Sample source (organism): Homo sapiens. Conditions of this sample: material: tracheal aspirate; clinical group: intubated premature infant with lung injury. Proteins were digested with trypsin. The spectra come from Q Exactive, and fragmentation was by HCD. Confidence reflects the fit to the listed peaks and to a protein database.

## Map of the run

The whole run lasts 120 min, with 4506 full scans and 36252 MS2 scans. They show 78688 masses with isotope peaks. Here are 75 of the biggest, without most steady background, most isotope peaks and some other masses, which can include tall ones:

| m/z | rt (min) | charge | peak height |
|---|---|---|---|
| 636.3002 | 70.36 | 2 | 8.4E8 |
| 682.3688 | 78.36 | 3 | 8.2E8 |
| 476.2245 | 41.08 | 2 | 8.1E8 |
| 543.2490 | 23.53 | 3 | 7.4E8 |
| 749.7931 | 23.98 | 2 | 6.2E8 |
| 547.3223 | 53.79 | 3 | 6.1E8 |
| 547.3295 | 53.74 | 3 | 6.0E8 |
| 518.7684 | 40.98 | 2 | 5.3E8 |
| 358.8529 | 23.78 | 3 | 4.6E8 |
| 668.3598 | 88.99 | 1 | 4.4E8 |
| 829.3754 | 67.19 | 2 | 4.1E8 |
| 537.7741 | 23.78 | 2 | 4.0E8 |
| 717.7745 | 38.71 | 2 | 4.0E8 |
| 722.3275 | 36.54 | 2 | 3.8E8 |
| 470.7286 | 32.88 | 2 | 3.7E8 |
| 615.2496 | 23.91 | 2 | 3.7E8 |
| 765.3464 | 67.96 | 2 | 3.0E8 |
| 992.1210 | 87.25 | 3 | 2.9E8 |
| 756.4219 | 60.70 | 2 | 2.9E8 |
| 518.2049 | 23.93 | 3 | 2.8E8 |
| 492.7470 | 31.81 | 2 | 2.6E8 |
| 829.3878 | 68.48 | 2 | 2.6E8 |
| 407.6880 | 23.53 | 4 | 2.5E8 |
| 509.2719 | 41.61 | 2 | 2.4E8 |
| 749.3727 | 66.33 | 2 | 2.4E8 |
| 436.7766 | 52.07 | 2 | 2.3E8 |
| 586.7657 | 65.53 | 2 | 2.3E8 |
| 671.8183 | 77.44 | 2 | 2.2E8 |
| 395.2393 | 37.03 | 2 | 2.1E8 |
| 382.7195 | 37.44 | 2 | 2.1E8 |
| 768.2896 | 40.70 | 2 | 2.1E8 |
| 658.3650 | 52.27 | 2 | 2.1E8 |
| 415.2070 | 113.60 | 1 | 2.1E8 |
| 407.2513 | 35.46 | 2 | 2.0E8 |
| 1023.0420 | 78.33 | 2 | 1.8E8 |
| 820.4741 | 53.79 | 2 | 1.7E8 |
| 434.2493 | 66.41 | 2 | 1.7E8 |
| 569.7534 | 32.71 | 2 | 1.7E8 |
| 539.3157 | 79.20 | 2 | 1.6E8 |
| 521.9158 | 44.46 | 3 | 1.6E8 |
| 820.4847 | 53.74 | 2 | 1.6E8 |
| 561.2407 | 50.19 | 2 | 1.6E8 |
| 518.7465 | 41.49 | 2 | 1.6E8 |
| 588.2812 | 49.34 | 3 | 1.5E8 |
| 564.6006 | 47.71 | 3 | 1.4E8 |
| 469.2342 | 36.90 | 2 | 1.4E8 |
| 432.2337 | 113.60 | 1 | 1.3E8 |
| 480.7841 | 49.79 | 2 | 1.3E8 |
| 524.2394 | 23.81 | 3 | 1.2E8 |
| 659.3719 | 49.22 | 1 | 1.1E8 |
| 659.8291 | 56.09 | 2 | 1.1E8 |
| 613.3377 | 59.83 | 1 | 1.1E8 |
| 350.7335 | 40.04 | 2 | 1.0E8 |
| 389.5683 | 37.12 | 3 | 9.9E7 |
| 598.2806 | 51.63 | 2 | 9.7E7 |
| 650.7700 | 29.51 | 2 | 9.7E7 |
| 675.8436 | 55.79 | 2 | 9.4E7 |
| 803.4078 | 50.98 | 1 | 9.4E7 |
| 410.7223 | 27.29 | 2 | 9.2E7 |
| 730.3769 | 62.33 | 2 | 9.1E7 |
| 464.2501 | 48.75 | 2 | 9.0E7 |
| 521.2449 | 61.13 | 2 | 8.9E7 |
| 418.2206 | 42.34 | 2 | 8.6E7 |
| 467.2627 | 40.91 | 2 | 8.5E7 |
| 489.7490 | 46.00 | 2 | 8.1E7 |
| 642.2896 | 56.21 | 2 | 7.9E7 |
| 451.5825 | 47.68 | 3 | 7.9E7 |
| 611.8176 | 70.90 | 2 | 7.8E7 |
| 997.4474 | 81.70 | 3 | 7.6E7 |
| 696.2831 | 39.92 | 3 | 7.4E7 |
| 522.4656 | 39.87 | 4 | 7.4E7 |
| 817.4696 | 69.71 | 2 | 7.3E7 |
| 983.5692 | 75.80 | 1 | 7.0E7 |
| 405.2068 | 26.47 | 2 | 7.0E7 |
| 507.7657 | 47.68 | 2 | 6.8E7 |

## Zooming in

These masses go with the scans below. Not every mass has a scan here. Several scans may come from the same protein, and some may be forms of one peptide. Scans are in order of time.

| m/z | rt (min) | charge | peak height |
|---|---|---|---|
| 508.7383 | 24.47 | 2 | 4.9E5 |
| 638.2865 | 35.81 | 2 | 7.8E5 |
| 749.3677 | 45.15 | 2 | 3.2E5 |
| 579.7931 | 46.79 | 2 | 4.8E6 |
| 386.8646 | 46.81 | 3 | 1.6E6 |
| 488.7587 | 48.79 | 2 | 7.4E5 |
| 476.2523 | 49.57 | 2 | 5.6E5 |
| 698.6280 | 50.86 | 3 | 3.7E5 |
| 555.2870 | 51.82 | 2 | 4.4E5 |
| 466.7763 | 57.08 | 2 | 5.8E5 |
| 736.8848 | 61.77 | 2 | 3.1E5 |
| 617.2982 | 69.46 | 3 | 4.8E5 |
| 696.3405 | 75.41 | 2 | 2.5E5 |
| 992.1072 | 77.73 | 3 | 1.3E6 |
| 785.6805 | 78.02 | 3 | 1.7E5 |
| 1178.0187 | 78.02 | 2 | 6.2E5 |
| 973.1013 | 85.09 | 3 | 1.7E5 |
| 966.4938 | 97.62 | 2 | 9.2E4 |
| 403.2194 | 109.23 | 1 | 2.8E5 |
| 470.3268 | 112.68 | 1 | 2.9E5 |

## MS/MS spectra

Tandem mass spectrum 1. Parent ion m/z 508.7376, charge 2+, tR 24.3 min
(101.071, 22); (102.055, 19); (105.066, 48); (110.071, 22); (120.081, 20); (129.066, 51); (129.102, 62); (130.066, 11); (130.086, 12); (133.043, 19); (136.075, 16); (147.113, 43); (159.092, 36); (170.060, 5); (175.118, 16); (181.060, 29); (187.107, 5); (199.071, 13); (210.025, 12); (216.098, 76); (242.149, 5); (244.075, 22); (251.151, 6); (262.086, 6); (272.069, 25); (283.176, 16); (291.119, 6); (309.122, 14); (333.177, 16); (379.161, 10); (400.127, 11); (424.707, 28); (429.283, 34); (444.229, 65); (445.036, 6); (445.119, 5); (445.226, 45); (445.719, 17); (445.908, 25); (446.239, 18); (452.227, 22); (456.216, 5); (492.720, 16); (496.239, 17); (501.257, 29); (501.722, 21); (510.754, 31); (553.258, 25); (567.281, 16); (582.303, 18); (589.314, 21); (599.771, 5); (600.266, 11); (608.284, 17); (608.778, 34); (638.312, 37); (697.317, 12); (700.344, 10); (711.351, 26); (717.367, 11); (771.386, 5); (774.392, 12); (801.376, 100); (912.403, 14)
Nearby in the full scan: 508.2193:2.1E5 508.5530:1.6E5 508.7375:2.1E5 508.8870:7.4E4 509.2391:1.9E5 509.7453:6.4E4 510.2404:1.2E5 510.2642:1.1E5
Match: SQYAAYGEK
Match probability: 0.99
Other possibilities: n/a
Identified fragments: 101.07 -> immonium Q | 102.06 -> immonium E | 129.10 -> y1-H2O | 130.09 -> y1-NH3 | 136.08 -> immonium Y | 147.11 -> y1 | 199.07 -> b2-NH3 | 216.10 -> b2 | 333.18 -> y3 | 379.16 -> b3 | 456.22 -> y8-H2O++ | 496.24 -> y4 | 567.28 -> y5 | 638.31 -> y6 | 801.38 -> y7 | 912.40 -> y8-NH3

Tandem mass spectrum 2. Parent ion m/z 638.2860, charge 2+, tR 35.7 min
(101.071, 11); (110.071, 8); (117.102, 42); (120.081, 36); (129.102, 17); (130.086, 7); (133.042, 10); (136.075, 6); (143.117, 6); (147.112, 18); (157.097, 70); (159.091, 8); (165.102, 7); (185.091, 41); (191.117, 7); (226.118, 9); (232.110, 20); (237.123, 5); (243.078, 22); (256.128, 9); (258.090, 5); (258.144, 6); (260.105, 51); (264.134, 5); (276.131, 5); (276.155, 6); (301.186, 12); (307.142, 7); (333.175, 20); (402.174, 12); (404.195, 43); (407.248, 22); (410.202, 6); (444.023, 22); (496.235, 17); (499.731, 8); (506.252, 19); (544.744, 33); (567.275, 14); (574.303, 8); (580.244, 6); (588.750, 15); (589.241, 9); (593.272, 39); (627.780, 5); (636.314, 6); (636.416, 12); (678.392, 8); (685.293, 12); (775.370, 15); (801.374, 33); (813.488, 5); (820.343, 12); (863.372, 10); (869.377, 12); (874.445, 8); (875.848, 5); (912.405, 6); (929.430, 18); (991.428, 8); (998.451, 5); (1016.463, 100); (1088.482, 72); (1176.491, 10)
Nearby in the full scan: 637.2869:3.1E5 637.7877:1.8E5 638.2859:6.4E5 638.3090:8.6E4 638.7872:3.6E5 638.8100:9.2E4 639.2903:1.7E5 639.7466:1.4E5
Relative to scan 1, this peptide measures about 259.10 Da heavier. Shared peaks include that scan's y1, y3, y4, y5 and y7.
Match: VC[+57.0215]SQYAAYGEK
Match probability: 0.99
Other possibilities: n/a
Identified fragments: 101.07 -> immonium Q | 129.10 -> y1-H2O | 130.09 -> y1-NH3 | 133.04 -> immonium C(cam) | 136.08 -> immonium Y | 147.11 -> y1 | 232.11 -> a2 | 258.14 -> y2-H2O | 260.11 -> b2 | 276.16 -> y2 | 333.18 -> y3 | 496.24 -> y4 | 499.73 -> y9-H2O++ | 567.28 -> y5 | 588.75 -> y10++ | 801.37 -> y7 | 912.41 -> y8-NH3 | 929.43 -> y8 | 998.45 -> y9-H2O | 1016.46 -> y9 | 1176.49 -> y10

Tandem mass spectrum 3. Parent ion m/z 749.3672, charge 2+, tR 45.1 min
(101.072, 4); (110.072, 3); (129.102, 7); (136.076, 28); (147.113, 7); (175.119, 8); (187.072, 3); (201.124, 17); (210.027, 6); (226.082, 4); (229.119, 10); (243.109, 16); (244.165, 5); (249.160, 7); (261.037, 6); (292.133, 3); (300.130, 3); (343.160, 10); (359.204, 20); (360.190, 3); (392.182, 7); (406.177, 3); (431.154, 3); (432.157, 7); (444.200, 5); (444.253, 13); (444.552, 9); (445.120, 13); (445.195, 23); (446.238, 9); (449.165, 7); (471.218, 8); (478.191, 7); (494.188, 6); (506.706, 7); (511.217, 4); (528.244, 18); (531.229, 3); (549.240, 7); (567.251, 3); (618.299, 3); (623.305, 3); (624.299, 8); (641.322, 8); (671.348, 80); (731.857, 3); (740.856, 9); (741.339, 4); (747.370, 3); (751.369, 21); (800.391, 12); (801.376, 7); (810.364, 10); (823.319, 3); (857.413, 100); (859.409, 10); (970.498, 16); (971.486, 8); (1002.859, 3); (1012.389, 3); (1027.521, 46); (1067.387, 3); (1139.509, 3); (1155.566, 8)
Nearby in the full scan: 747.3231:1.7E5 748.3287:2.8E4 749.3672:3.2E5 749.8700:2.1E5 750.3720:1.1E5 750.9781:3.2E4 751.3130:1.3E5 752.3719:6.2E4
Match: DLNQGIGEPQSPSR
Match probability: 0.99
Other possibilities: n/a
Identified fragments: 101.07 -> immonium Q | 175.12 -> y1 | 187.07 -> GE internal | 201.12 -> a2 | 229.12 -> b2 | 243.11 -> NQ internal | 300.13 -> NQG internal | 343.16 -> b3 | 359.20 -> y3 | 392.18 -> y7-NH3++ | 446.24 -> y4 | 471.22 -> b4 | 511.22 -> b5-NH3 | 528.24 -> b5 | 624.30 -> b6-NH3 | 641.32 -> b6 | 671.35 -> y6 | 740.86 -> precursor-NH3++ | 800.39 -> y7 | 810.36 -> b8-NH3 | 857.41 -> y8 | 970.50 -> y9 | 1027.52 -> y10 | 1155.57 -> y11

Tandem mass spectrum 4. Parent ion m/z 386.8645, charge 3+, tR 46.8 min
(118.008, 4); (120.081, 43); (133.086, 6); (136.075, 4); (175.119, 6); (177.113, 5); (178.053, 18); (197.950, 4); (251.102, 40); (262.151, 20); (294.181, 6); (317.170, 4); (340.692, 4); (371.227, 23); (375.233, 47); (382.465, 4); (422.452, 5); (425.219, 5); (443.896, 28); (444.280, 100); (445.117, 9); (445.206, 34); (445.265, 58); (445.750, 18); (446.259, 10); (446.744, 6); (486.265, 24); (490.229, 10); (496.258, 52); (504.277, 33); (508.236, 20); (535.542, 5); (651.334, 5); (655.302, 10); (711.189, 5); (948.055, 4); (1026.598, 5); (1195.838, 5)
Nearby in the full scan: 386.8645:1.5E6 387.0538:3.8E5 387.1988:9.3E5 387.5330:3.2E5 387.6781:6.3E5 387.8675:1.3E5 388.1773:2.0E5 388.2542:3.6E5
Match: DKYTFELSR
Match probability: 0.99
Other possibilities: n/a
Identified fragments: 120.08 -> immonium F | 136.08 -> immonium Y | 175.12 -> y1 | 262.15 -> y2 | 317.17 -> y5-H2O++ | 375.23 -> y3 | 486.27 -> y4-H2O | 490.23 -> b4-H2O | 504.28 -> y4 | 508.24 -> b4 | 651.33 -> y5 | 655.30 -> b5

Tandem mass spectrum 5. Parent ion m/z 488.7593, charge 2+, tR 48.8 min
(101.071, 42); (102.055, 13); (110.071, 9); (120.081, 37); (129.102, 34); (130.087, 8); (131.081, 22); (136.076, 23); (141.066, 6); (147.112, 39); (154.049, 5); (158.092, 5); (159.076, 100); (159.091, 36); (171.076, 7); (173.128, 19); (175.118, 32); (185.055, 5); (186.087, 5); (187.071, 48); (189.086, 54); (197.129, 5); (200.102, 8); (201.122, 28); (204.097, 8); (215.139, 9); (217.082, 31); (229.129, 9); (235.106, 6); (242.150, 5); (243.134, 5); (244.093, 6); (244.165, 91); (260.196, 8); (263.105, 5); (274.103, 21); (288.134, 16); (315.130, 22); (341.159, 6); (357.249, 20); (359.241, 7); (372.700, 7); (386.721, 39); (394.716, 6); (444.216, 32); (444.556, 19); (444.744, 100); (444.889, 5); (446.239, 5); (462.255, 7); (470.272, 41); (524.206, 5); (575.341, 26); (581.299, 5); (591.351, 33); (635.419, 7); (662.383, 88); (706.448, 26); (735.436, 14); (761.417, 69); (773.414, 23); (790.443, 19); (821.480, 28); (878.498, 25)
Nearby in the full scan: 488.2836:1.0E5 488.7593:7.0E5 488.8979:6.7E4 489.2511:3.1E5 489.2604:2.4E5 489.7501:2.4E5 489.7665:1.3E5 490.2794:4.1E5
Match: DAQASFLPK
Match probability: 0.99
Other possibilities: n/a
Identified fragments: 101.07 -> immonium Q | 120.08 -> immonium F | 129.10 -> y1-H2O | 130.09 -> y1-NH3 | 147.11 -> y1 | 159.08 -> a2 | 187.07 -> b2 | 244.17 -> y2 | 315.13 -> b3 | 357.25 -> y3 | 386.72 -> y7-H2O++ | 591.35 -> y5 | 662.38 -> y6 | 773.41 -> y7-NH3 | 790.44 -> y7

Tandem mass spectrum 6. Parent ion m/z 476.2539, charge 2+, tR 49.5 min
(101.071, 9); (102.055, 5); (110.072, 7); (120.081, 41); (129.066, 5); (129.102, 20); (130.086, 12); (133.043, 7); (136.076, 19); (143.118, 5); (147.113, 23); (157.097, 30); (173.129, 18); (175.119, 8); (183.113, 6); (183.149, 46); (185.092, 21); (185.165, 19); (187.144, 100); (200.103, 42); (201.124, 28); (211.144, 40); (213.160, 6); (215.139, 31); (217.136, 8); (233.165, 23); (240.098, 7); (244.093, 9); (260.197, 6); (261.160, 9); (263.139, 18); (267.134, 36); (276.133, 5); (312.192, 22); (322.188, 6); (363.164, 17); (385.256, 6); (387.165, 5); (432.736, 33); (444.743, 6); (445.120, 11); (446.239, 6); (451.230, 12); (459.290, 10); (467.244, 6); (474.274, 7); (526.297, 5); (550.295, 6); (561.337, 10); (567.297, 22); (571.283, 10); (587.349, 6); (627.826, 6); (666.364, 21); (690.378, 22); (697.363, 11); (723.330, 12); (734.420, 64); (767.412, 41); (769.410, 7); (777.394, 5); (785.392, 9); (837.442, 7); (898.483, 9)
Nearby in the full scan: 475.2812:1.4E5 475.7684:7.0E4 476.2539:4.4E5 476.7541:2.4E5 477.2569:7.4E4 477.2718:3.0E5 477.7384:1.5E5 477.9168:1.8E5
Match: SPTVC[+57.0215]FLK
Match probability: 0.99
Other possibilities: n/a
Identified fragments: 120.08 -> immonium F | 129.10 -> y1-H2O | 130.09 -> y1-NH3 | 133.04 -> immonium C(cam) | 147.11 -> y1 | 157.10 -> a2 | 185.09 -> b2 | 260.20 -> y2 | 432.74 -> y7++ | 467.24 -> precursor-H2O++ | 567.30 -> y4 | 666.36 -> y5 | 767.41 -> y6

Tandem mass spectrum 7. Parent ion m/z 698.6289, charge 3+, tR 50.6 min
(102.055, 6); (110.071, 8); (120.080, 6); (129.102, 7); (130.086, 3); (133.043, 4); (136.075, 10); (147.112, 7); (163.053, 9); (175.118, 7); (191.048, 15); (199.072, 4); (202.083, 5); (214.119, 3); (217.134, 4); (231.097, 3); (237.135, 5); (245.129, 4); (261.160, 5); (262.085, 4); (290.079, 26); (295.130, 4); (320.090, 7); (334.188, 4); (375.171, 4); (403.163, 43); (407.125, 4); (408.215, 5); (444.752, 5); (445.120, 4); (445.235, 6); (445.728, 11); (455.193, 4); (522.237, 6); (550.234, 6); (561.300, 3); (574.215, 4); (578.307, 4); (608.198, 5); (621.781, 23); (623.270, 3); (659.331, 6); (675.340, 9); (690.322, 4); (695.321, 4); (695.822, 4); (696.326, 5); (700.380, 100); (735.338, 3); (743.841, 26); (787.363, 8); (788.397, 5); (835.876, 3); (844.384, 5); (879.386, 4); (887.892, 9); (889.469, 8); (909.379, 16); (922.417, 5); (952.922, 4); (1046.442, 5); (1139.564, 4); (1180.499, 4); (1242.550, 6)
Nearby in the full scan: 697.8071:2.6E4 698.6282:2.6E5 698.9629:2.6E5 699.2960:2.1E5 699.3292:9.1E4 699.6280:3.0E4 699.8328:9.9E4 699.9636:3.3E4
Match: SCESNSPFPVHPGTAECCTK
Match probability: 0.99
Other possibilities: n/a
Identified fragments: 102.06 -> immonium E | 110.07 -> immonium H | 120.08 -> immonium F | 129.10 -> y1-H2O | 130.09 -> y1-NH3 | 147.11 -> y1 | 163.05 -> a2 | 191.05 -> b2 | 320.09 -> b3 | 334.19 -> PVH internal | 407.13 -> b4 | 455.19 -> y9++ | 578.31 -> PFPVH internal | 608.20 -> b6 | 621.78 -> y12++ | 695.32 -> y13++ | 695.82 -> y13++ 13C | 696.33 -> y13++ 13C2 | 735.34 -> y14-NH3++ | 743.84 -> y14++ | 787.36 -> y15++ | 835.88 -> y16-NH3++ | 844.38 -> y16++ | 879.39 -> y17-NH3++ | 887.89 -> y17++ | 909.38 -> y9 | 1046.44 -> y10 | 1242.55 -> y12

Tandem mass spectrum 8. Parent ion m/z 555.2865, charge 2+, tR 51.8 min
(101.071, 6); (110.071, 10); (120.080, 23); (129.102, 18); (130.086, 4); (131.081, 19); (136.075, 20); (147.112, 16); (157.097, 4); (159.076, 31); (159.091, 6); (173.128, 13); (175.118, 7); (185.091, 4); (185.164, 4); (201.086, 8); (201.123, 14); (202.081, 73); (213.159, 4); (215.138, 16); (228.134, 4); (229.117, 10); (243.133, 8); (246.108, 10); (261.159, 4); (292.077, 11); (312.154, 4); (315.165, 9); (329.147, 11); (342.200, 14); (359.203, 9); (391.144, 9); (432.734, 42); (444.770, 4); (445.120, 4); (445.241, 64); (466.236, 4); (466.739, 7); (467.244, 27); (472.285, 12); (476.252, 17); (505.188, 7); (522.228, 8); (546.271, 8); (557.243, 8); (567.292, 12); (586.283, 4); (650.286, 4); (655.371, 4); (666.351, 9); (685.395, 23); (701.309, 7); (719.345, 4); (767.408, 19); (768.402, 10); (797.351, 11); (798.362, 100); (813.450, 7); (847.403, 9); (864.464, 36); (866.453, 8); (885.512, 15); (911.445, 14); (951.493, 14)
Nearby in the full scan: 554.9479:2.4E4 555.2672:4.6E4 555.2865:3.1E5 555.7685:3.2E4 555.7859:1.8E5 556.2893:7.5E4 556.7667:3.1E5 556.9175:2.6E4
Against scan 6, this peptide measures about 158.07 Da heavier. The peaks in common include that scan's y1, y4, y6 and y7++.
Match: SASPTVC[+57.0215]FLK
Match probability: 0.99
Other possibilities: n/a
Identified fragments: 120.08 -> immonium F | 129.10 -> y1-H2O | 130.09 -> y1-NH3 | 131.08 -> a2 | 147.11 -> y1 | 159.08 -> b2 | 246.11 -> b3 | 432.73 -> y7++ | 467.24 -> y8-H2O++ | 476.25 -> y8++ | 567.29 -> y4 | 767.41 -> y6 | 864.46 -> y7 | 951.49 -> y8

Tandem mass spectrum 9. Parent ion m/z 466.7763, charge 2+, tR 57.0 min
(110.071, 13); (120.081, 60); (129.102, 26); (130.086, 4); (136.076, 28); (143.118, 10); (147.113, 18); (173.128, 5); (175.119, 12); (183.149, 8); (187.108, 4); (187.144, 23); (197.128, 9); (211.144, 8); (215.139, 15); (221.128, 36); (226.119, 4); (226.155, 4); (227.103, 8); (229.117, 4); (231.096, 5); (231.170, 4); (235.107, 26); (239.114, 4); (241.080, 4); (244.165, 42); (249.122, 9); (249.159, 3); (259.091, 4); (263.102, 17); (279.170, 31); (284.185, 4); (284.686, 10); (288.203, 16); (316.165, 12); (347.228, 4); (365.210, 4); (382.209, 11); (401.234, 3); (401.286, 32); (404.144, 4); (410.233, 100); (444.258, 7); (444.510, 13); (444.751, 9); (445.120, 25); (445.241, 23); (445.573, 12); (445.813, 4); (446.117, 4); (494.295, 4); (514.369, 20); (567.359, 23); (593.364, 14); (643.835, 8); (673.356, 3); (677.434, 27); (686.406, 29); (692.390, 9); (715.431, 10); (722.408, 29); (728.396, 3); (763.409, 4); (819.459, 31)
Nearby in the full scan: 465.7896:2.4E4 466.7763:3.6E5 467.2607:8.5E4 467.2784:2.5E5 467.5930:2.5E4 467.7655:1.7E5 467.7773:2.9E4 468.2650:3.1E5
Match: LPEVFLSK
Match probability: 0.99
Other possibilities: n/a
Identified fragments: 120.08 -> immonium F | 129.10 -> y1-H2O | 130.09 -> y1-NH3 | 147.11 -> y1 | 183.15 -> a2 | 211.14 -> b2 | 347.23 -> y3 | 410.23 -> y7++ | 494.30 -> y4 | 593.36 -> y5 | 673.36 -> PEVFLS internal | 722.41 -> y6 | 819.46 -> y7

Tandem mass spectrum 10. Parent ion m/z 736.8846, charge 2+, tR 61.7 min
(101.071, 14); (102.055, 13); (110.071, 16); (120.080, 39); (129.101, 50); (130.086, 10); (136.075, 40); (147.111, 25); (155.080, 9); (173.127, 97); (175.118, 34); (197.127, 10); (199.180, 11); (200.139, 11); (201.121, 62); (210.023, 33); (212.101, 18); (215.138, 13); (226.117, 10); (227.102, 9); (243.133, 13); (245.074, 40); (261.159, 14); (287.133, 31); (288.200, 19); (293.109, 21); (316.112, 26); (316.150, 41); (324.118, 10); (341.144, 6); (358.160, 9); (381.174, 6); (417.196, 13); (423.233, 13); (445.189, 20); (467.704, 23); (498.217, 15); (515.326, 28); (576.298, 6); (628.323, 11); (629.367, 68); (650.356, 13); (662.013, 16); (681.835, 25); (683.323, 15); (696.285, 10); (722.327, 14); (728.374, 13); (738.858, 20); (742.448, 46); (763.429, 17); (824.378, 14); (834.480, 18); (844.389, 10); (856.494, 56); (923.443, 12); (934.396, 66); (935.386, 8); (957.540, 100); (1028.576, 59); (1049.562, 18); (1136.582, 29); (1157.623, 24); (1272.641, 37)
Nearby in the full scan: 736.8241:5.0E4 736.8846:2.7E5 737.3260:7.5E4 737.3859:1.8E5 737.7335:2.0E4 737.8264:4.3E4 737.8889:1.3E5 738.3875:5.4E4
Match: SLDEATNLNGGLLR
Match probability: 0.99
Other possibilities: n/a
Identified fragments: 102.06 -> immonium E | 173.13 -> a2 | 175.12 -> y1 | 201.12 -> b2 | 245.07 -> DE internal | 287.13 -> ATN internal | 288.20 -> y2 | 316.11 -> DEA internal | 316.15 -> b3 | 358.16 -> LDE internal | 417.20 -> a4 | 445.19 -> b4 | 498.22 -> b5-H2O | 515.33 -> y5 | 629.37 -> y6 | 728.37 -> precursor-NH3++ | 742.45 -> y7 | 844.39 -> b8 | 856.49 -> y8 | 957.54 -> y9 | 1028.58 -> y10 | 1157.62 -> y11 | 1272.64 -> y12

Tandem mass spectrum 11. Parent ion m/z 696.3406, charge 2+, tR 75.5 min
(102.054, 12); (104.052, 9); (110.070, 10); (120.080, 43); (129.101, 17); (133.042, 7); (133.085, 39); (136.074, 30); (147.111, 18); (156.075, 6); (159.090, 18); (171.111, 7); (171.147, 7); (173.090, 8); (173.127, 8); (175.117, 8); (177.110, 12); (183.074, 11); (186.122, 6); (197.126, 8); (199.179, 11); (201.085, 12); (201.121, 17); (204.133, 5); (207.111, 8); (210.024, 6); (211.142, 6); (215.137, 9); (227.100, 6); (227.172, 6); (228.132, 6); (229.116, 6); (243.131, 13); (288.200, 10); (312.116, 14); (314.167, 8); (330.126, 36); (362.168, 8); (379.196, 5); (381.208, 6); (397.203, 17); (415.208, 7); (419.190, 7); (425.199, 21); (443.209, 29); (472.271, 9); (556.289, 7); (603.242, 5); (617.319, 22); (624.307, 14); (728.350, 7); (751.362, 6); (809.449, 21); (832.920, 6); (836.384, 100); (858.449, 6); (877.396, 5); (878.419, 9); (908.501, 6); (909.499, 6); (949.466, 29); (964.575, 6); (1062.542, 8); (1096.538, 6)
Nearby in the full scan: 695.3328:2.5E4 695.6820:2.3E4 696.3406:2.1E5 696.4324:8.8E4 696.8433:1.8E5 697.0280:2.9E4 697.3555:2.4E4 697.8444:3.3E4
Match: EAEIIPDGWFSK
Match probability: 0.99
Other possibilities: n/a
Identified fragments: 102.05 -> a1 | 120.08 -> immonium F | 129.10 -> y1-H2O | 147.11 -> y1 | 159.09 -> immonium W | 173.09 -> a2 | 183.07 -> b2-H2O | 199.18 -> II-CO internal | 201.09 -> b2 | 211.14 -> IP internal | 215.14 -> EI-CO internal | 227.17 -> II internal | 243.13 -> EI internal | 312.12 -> b3-H2O | 314.17 -> AEI internal | 330.13 -> b3 | 381.21 -> y3 | 425.20 -> b4-H2O | 443.21 -> b4 | 556.29 -> b5 | 624.31 -> y5 | 836.38 -> y7 | 949.47 -> y8 | 1062.54 -> y9

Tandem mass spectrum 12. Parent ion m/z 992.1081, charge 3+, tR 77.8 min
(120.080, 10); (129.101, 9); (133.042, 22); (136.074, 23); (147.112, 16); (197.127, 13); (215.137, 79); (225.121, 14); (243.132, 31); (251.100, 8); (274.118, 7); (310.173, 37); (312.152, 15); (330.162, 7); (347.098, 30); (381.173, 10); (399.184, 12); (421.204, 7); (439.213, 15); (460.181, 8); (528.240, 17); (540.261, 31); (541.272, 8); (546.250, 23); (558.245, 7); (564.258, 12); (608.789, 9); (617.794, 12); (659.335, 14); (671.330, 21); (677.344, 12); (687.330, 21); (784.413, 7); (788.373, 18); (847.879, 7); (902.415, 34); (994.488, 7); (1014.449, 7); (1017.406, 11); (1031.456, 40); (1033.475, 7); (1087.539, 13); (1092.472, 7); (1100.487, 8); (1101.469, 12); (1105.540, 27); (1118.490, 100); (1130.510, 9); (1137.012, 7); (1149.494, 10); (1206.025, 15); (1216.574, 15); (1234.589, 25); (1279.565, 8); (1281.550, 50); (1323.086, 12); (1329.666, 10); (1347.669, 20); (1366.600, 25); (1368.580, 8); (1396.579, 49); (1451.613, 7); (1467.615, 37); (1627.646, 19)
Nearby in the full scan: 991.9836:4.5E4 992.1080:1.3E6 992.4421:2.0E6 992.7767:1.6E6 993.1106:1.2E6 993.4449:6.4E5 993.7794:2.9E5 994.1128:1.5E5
Match: ELSSFIDKGQELC[+57.0215]ADYSENTFTEYK
Match probability: 0.99
Other possibilities: n/a
Identified fragments: 120.08 -> immonium F | 129.10 -> y1-H2O | 133.04 -> immonium C(cam) | 136.07 -> immonium Y | 147.11 -> y1 | 215.14 -> a2 | 225.12 -> b2-H2O | 243.13 -> b2 | 251.10 -> YS internal | 274.12 -> LC[+57.0215] internal | 310.17 -> y2 | 312.15 -> b3-H2O | 330.16 -> b3 | 347.10 -> C[+57.0215]AD internal | 399.18 -> b4-H2O | 421.20 -> y3-H2O | 439.21 -> y3 | 460.18 -> LC[+57.0215]AD internal | 540.26 -> y4 | 546.25 -> b5-H2O | 564.26 -> b5 | 608.79 -> b11-H2O++ | 617.79 -> b11++ | 659.34 -> b6-H2O | 677.34 -> b6 | 687.33 -> y5 | 788.37 -> y6 | 902.42 -> y7 | 1031.46 -> y8 | 1087.54 -> b10-H2O | 1100.49 -> y9-H2O | 1101.47 -> y9-NH3 | 1105.54 -> b10 | 1118.49 -> y9 | 1149.49 -> y19++ | 1206.03 -> y20++ | 1216.57 -> b11-H2O | 1234.59 -> b11 | 1279.57 -> y21++ | 1281.55 -> y10 | 1323.09 -> y22++ | 1329.67 -> b12-H2O | 1347.67 -> b12 | 1366.60 -> y23++ | 1396.58 -> y11 | 1467.62 -> y12 | 1627.65 -> y13

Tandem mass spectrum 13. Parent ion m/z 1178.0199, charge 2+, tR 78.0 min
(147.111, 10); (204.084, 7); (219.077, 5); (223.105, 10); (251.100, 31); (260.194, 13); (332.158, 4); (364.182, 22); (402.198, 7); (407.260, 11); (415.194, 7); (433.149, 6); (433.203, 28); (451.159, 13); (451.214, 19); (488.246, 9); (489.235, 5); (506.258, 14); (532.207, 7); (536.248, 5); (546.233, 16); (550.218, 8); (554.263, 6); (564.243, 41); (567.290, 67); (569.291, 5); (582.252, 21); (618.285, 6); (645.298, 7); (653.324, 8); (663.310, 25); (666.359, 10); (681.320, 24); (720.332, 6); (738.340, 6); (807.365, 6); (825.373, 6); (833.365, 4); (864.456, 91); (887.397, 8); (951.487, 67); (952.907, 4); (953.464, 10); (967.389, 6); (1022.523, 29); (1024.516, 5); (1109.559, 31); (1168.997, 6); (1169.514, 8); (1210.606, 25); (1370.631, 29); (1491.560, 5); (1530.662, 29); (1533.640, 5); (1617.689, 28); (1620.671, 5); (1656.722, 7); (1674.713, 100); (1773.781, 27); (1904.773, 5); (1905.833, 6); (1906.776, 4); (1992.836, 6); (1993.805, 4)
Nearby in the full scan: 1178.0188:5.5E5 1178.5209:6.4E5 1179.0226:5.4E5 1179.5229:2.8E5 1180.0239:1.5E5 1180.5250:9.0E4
Compared with scan 8, the neutral mass is about 1245.47 Da heavier. Recurring here: scan 8's y1, y4, y7 and y8.
Match: SYLSMVGSC[+57.0215]C[+57.0215]TSASPTVC[+57.0215]FLK
Match probability: 0.99
Other possibilities: n/a
Identified fragments: 147.11 -> y1 | 219.08 -> SM internal | 223.11 -> a2 | 251.10 -> b2 | 260.19 -> y2 | 332.16 -> LSM internal | 364.18 -> b3 | 407.26 -> y3 | 433.20 -> b4-H2O | 451.21 -> b4 | 564.24 -> b5-H2O | 567.29 -> y4 | 582.25 -> b5 | 653.32 -> a6 | 663.31 -> b6-H2O | 666.36 -> y5 | 681.32 -> b6 | 720.33 -> b7-H2O | 738.34 -> b7 | 807.37 -> b8-H2O | 825.37 -> b8 | 864.46 -> y7 | 887.40 -> y16++ | 951.49 -> y8 | 952.91 -> y17++ | 967.39 -> b9-H2O | 1022.52 -> y9 | 1109.56 -> y10 | 1210.61 -> y11 | 1370.63 -> y12 | 1530.66 -> y13 | 1617.69 -> y14 | 1674.71 -> y15 | 1773.78 -> y16

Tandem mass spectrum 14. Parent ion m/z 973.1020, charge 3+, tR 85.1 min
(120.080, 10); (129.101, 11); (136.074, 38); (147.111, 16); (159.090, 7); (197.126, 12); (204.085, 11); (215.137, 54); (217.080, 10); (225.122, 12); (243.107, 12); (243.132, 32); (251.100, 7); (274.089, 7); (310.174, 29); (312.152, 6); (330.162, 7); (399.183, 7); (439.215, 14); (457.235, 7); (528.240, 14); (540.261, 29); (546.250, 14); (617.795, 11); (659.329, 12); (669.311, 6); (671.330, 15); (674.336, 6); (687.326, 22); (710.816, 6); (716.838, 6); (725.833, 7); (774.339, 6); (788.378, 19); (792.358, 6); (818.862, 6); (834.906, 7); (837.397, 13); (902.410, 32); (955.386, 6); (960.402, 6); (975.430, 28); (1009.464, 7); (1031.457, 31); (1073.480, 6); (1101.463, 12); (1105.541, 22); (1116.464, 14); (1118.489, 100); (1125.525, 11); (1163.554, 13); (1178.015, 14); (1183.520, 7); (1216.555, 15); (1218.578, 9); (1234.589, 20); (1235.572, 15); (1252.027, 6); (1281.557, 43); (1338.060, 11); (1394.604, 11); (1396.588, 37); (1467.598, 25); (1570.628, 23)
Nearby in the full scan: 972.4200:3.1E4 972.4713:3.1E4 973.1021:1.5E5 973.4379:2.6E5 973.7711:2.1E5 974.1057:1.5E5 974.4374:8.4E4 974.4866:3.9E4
Against scan 12, this peptide measures about 57.02 Da lighter. Shared peaks include scan 12's y5, y6, y7, y8, y9, y10, y11 and y12. Moved by the same mass: that scan's y13 to 1570.63.
Match: ELSSFIDKGQELCADYSENTFTEYK
Match probability: 0.99
Other possibilities: n/a
Identified fragments: 120.08 -> immonium F | 129.10 -> y1-H2O | 136.07 -> immonium Y | 147.11 -> y1 | 215.14 -> a2 | 217.08 -> SE internal | 225.12 -> b2-H2O | 243.13 -> b2 | 251.10 -> YS internal | 310.17 -> y2 | 312.15 -> b3-H2O | 330.16 -> b3 | 399.18 -> b4-H2O | 439.22 -> y3 | 540.26 -> y4 | 546.25 -> b5-H2O | 617.80 -> b11++ | 659.33 -> b6-H2O | 669.31 -> y5-H2O | 674.34 -> b12++ | 687.33 -> y5 | 716.84 -> b13-H2O++ | 725.83 -> b13++ | 788.38 -> y6 | 818.86 -> b15++ | 902.41 -> y7 | 1031.46 -> y8 | 1101.46 -> y9-NH3 | 1105.54 -> b10 | 1118.49 -> y9 | 1234.59 -> b11 | 1281.56 -> y10 | 1396.59 -> y11 | 1467.60 -> y12 | 1570.63 -> y13

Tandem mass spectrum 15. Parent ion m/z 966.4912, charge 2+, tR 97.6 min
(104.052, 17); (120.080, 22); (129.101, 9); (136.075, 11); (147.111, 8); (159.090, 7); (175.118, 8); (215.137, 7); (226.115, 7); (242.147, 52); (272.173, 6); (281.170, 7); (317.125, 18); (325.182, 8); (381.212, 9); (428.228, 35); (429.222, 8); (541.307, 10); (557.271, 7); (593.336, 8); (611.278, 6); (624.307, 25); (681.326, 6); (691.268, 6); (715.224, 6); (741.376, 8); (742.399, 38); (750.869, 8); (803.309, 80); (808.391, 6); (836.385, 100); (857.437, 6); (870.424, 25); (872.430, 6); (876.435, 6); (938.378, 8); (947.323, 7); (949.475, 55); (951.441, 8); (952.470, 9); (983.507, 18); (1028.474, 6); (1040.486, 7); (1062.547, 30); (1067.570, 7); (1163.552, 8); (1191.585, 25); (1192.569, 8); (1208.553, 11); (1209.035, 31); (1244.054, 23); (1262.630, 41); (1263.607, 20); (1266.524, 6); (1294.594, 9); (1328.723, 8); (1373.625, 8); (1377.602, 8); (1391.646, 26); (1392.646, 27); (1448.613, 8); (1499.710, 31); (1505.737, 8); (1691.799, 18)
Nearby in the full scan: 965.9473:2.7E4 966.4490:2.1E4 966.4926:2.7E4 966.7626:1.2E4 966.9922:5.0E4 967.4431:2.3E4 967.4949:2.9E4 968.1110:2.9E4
Compared with scan 11, the neutral mass is about 540.30 Da heavier. The peaks in common include that scan's y1, y3, y5, y7, y8 and y9. Moved by the same mass: that scan's b2 to 741.38 (b6 here), b3 to 870.42 (b7 here), b4 to 983.51 (b8 here).
Match: IQWLEAEIIPDGWFSK
Match probability: 0.99
Other possibilities: n/a
Identified fragments: 120.08 -> immonium F | 129.10 -> y1-H2O | 147.11 -> y1 | 159.09 -> immonium W | 242.15 -> b2 | 381.21 -> y3 | 428.23 -> b3 | 541.31 -> b4 | 624.31 -> y5 | 741.38 -> b6 | 836.39 -> y7 | 870.42 -> b7 | 949.48 -> y8 | 983.51 -> b8 | 1062.55 -> y9 | 1191.59 -> y10 | 1262.63 -> y11

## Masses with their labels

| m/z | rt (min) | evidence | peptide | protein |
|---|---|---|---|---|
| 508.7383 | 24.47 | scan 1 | SQYAAYGEK | GC |
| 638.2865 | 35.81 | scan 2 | VC[+57.0215]SQYAAYGEK | GC |
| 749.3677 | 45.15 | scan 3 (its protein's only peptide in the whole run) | DLNQGIGEPQSPSR | EFHD2 (rests on one peptide) |
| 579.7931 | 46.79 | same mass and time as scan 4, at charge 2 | DKYTFELSR | GC |
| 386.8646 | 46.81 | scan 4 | DKYTFELSR | GC |
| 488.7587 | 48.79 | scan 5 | DAQASFLPK | ITIH1 |
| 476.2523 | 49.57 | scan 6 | SPTVC[+57.0215]FLK | GC |
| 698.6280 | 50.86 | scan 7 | SCESNSPFPVHPGTAECCTK | GC |
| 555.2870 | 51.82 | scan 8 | SASPTVC[+57.0215]FLK | GC |
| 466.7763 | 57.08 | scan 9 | LPEVFLSK | GC |
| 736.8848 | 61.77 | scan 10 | SLDEATNLNGGLLR | ITIH1 |
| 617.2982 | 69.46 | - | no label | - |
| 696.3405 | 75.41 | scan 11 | EAEIIPDGWFSK | FSTL1 |
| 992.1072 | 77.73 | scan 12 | ELSSFIDKGQELC[+57.0215]ADYSENTFTEYK | GC |
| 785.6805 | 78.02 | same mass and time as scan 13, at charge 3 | SYLSMVGSC[+57.0215]C[+57.0215]TSASPTVC[+57.0215]FLK | GC |
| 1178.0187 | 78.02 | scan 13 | SYLSMVGSC[+57.0215]C[+57.0215]TSASPTVC[+57.0215]FLK | GC |
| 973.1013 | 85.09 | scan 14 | ELSSFIDKGQELCADYSENTFTEYK | GC |
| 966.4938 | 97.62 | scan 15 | IQWLEAEIIPDGWFSK | FSTL1 |
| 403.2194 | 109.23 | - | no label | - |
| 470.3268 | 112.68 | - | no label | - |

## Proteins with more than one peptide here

- Scans 1, 2, 4, 6, 7, 8, 9, 12, 13 and 14: 9 peptides of Vitamin D-binding protein (GC, P02774). These scans cover residues 95-114, 181-201, 219-229, 344-352, 356-363 and 395-419 of its 474 residues.
- Scans 5 and 10: 2 peptides of Inter-alpha-trypsin inhibitor heavy chain H1 (ITIH1, P19827). These scans cover residues 206-214 and 363-376 of its 911 residues.
- Scans 11 and 15: 2 peptides of Follistatin-related protein 1 (FSTL1, Q12841). These scans cover residues 126-141 of its 308 residues.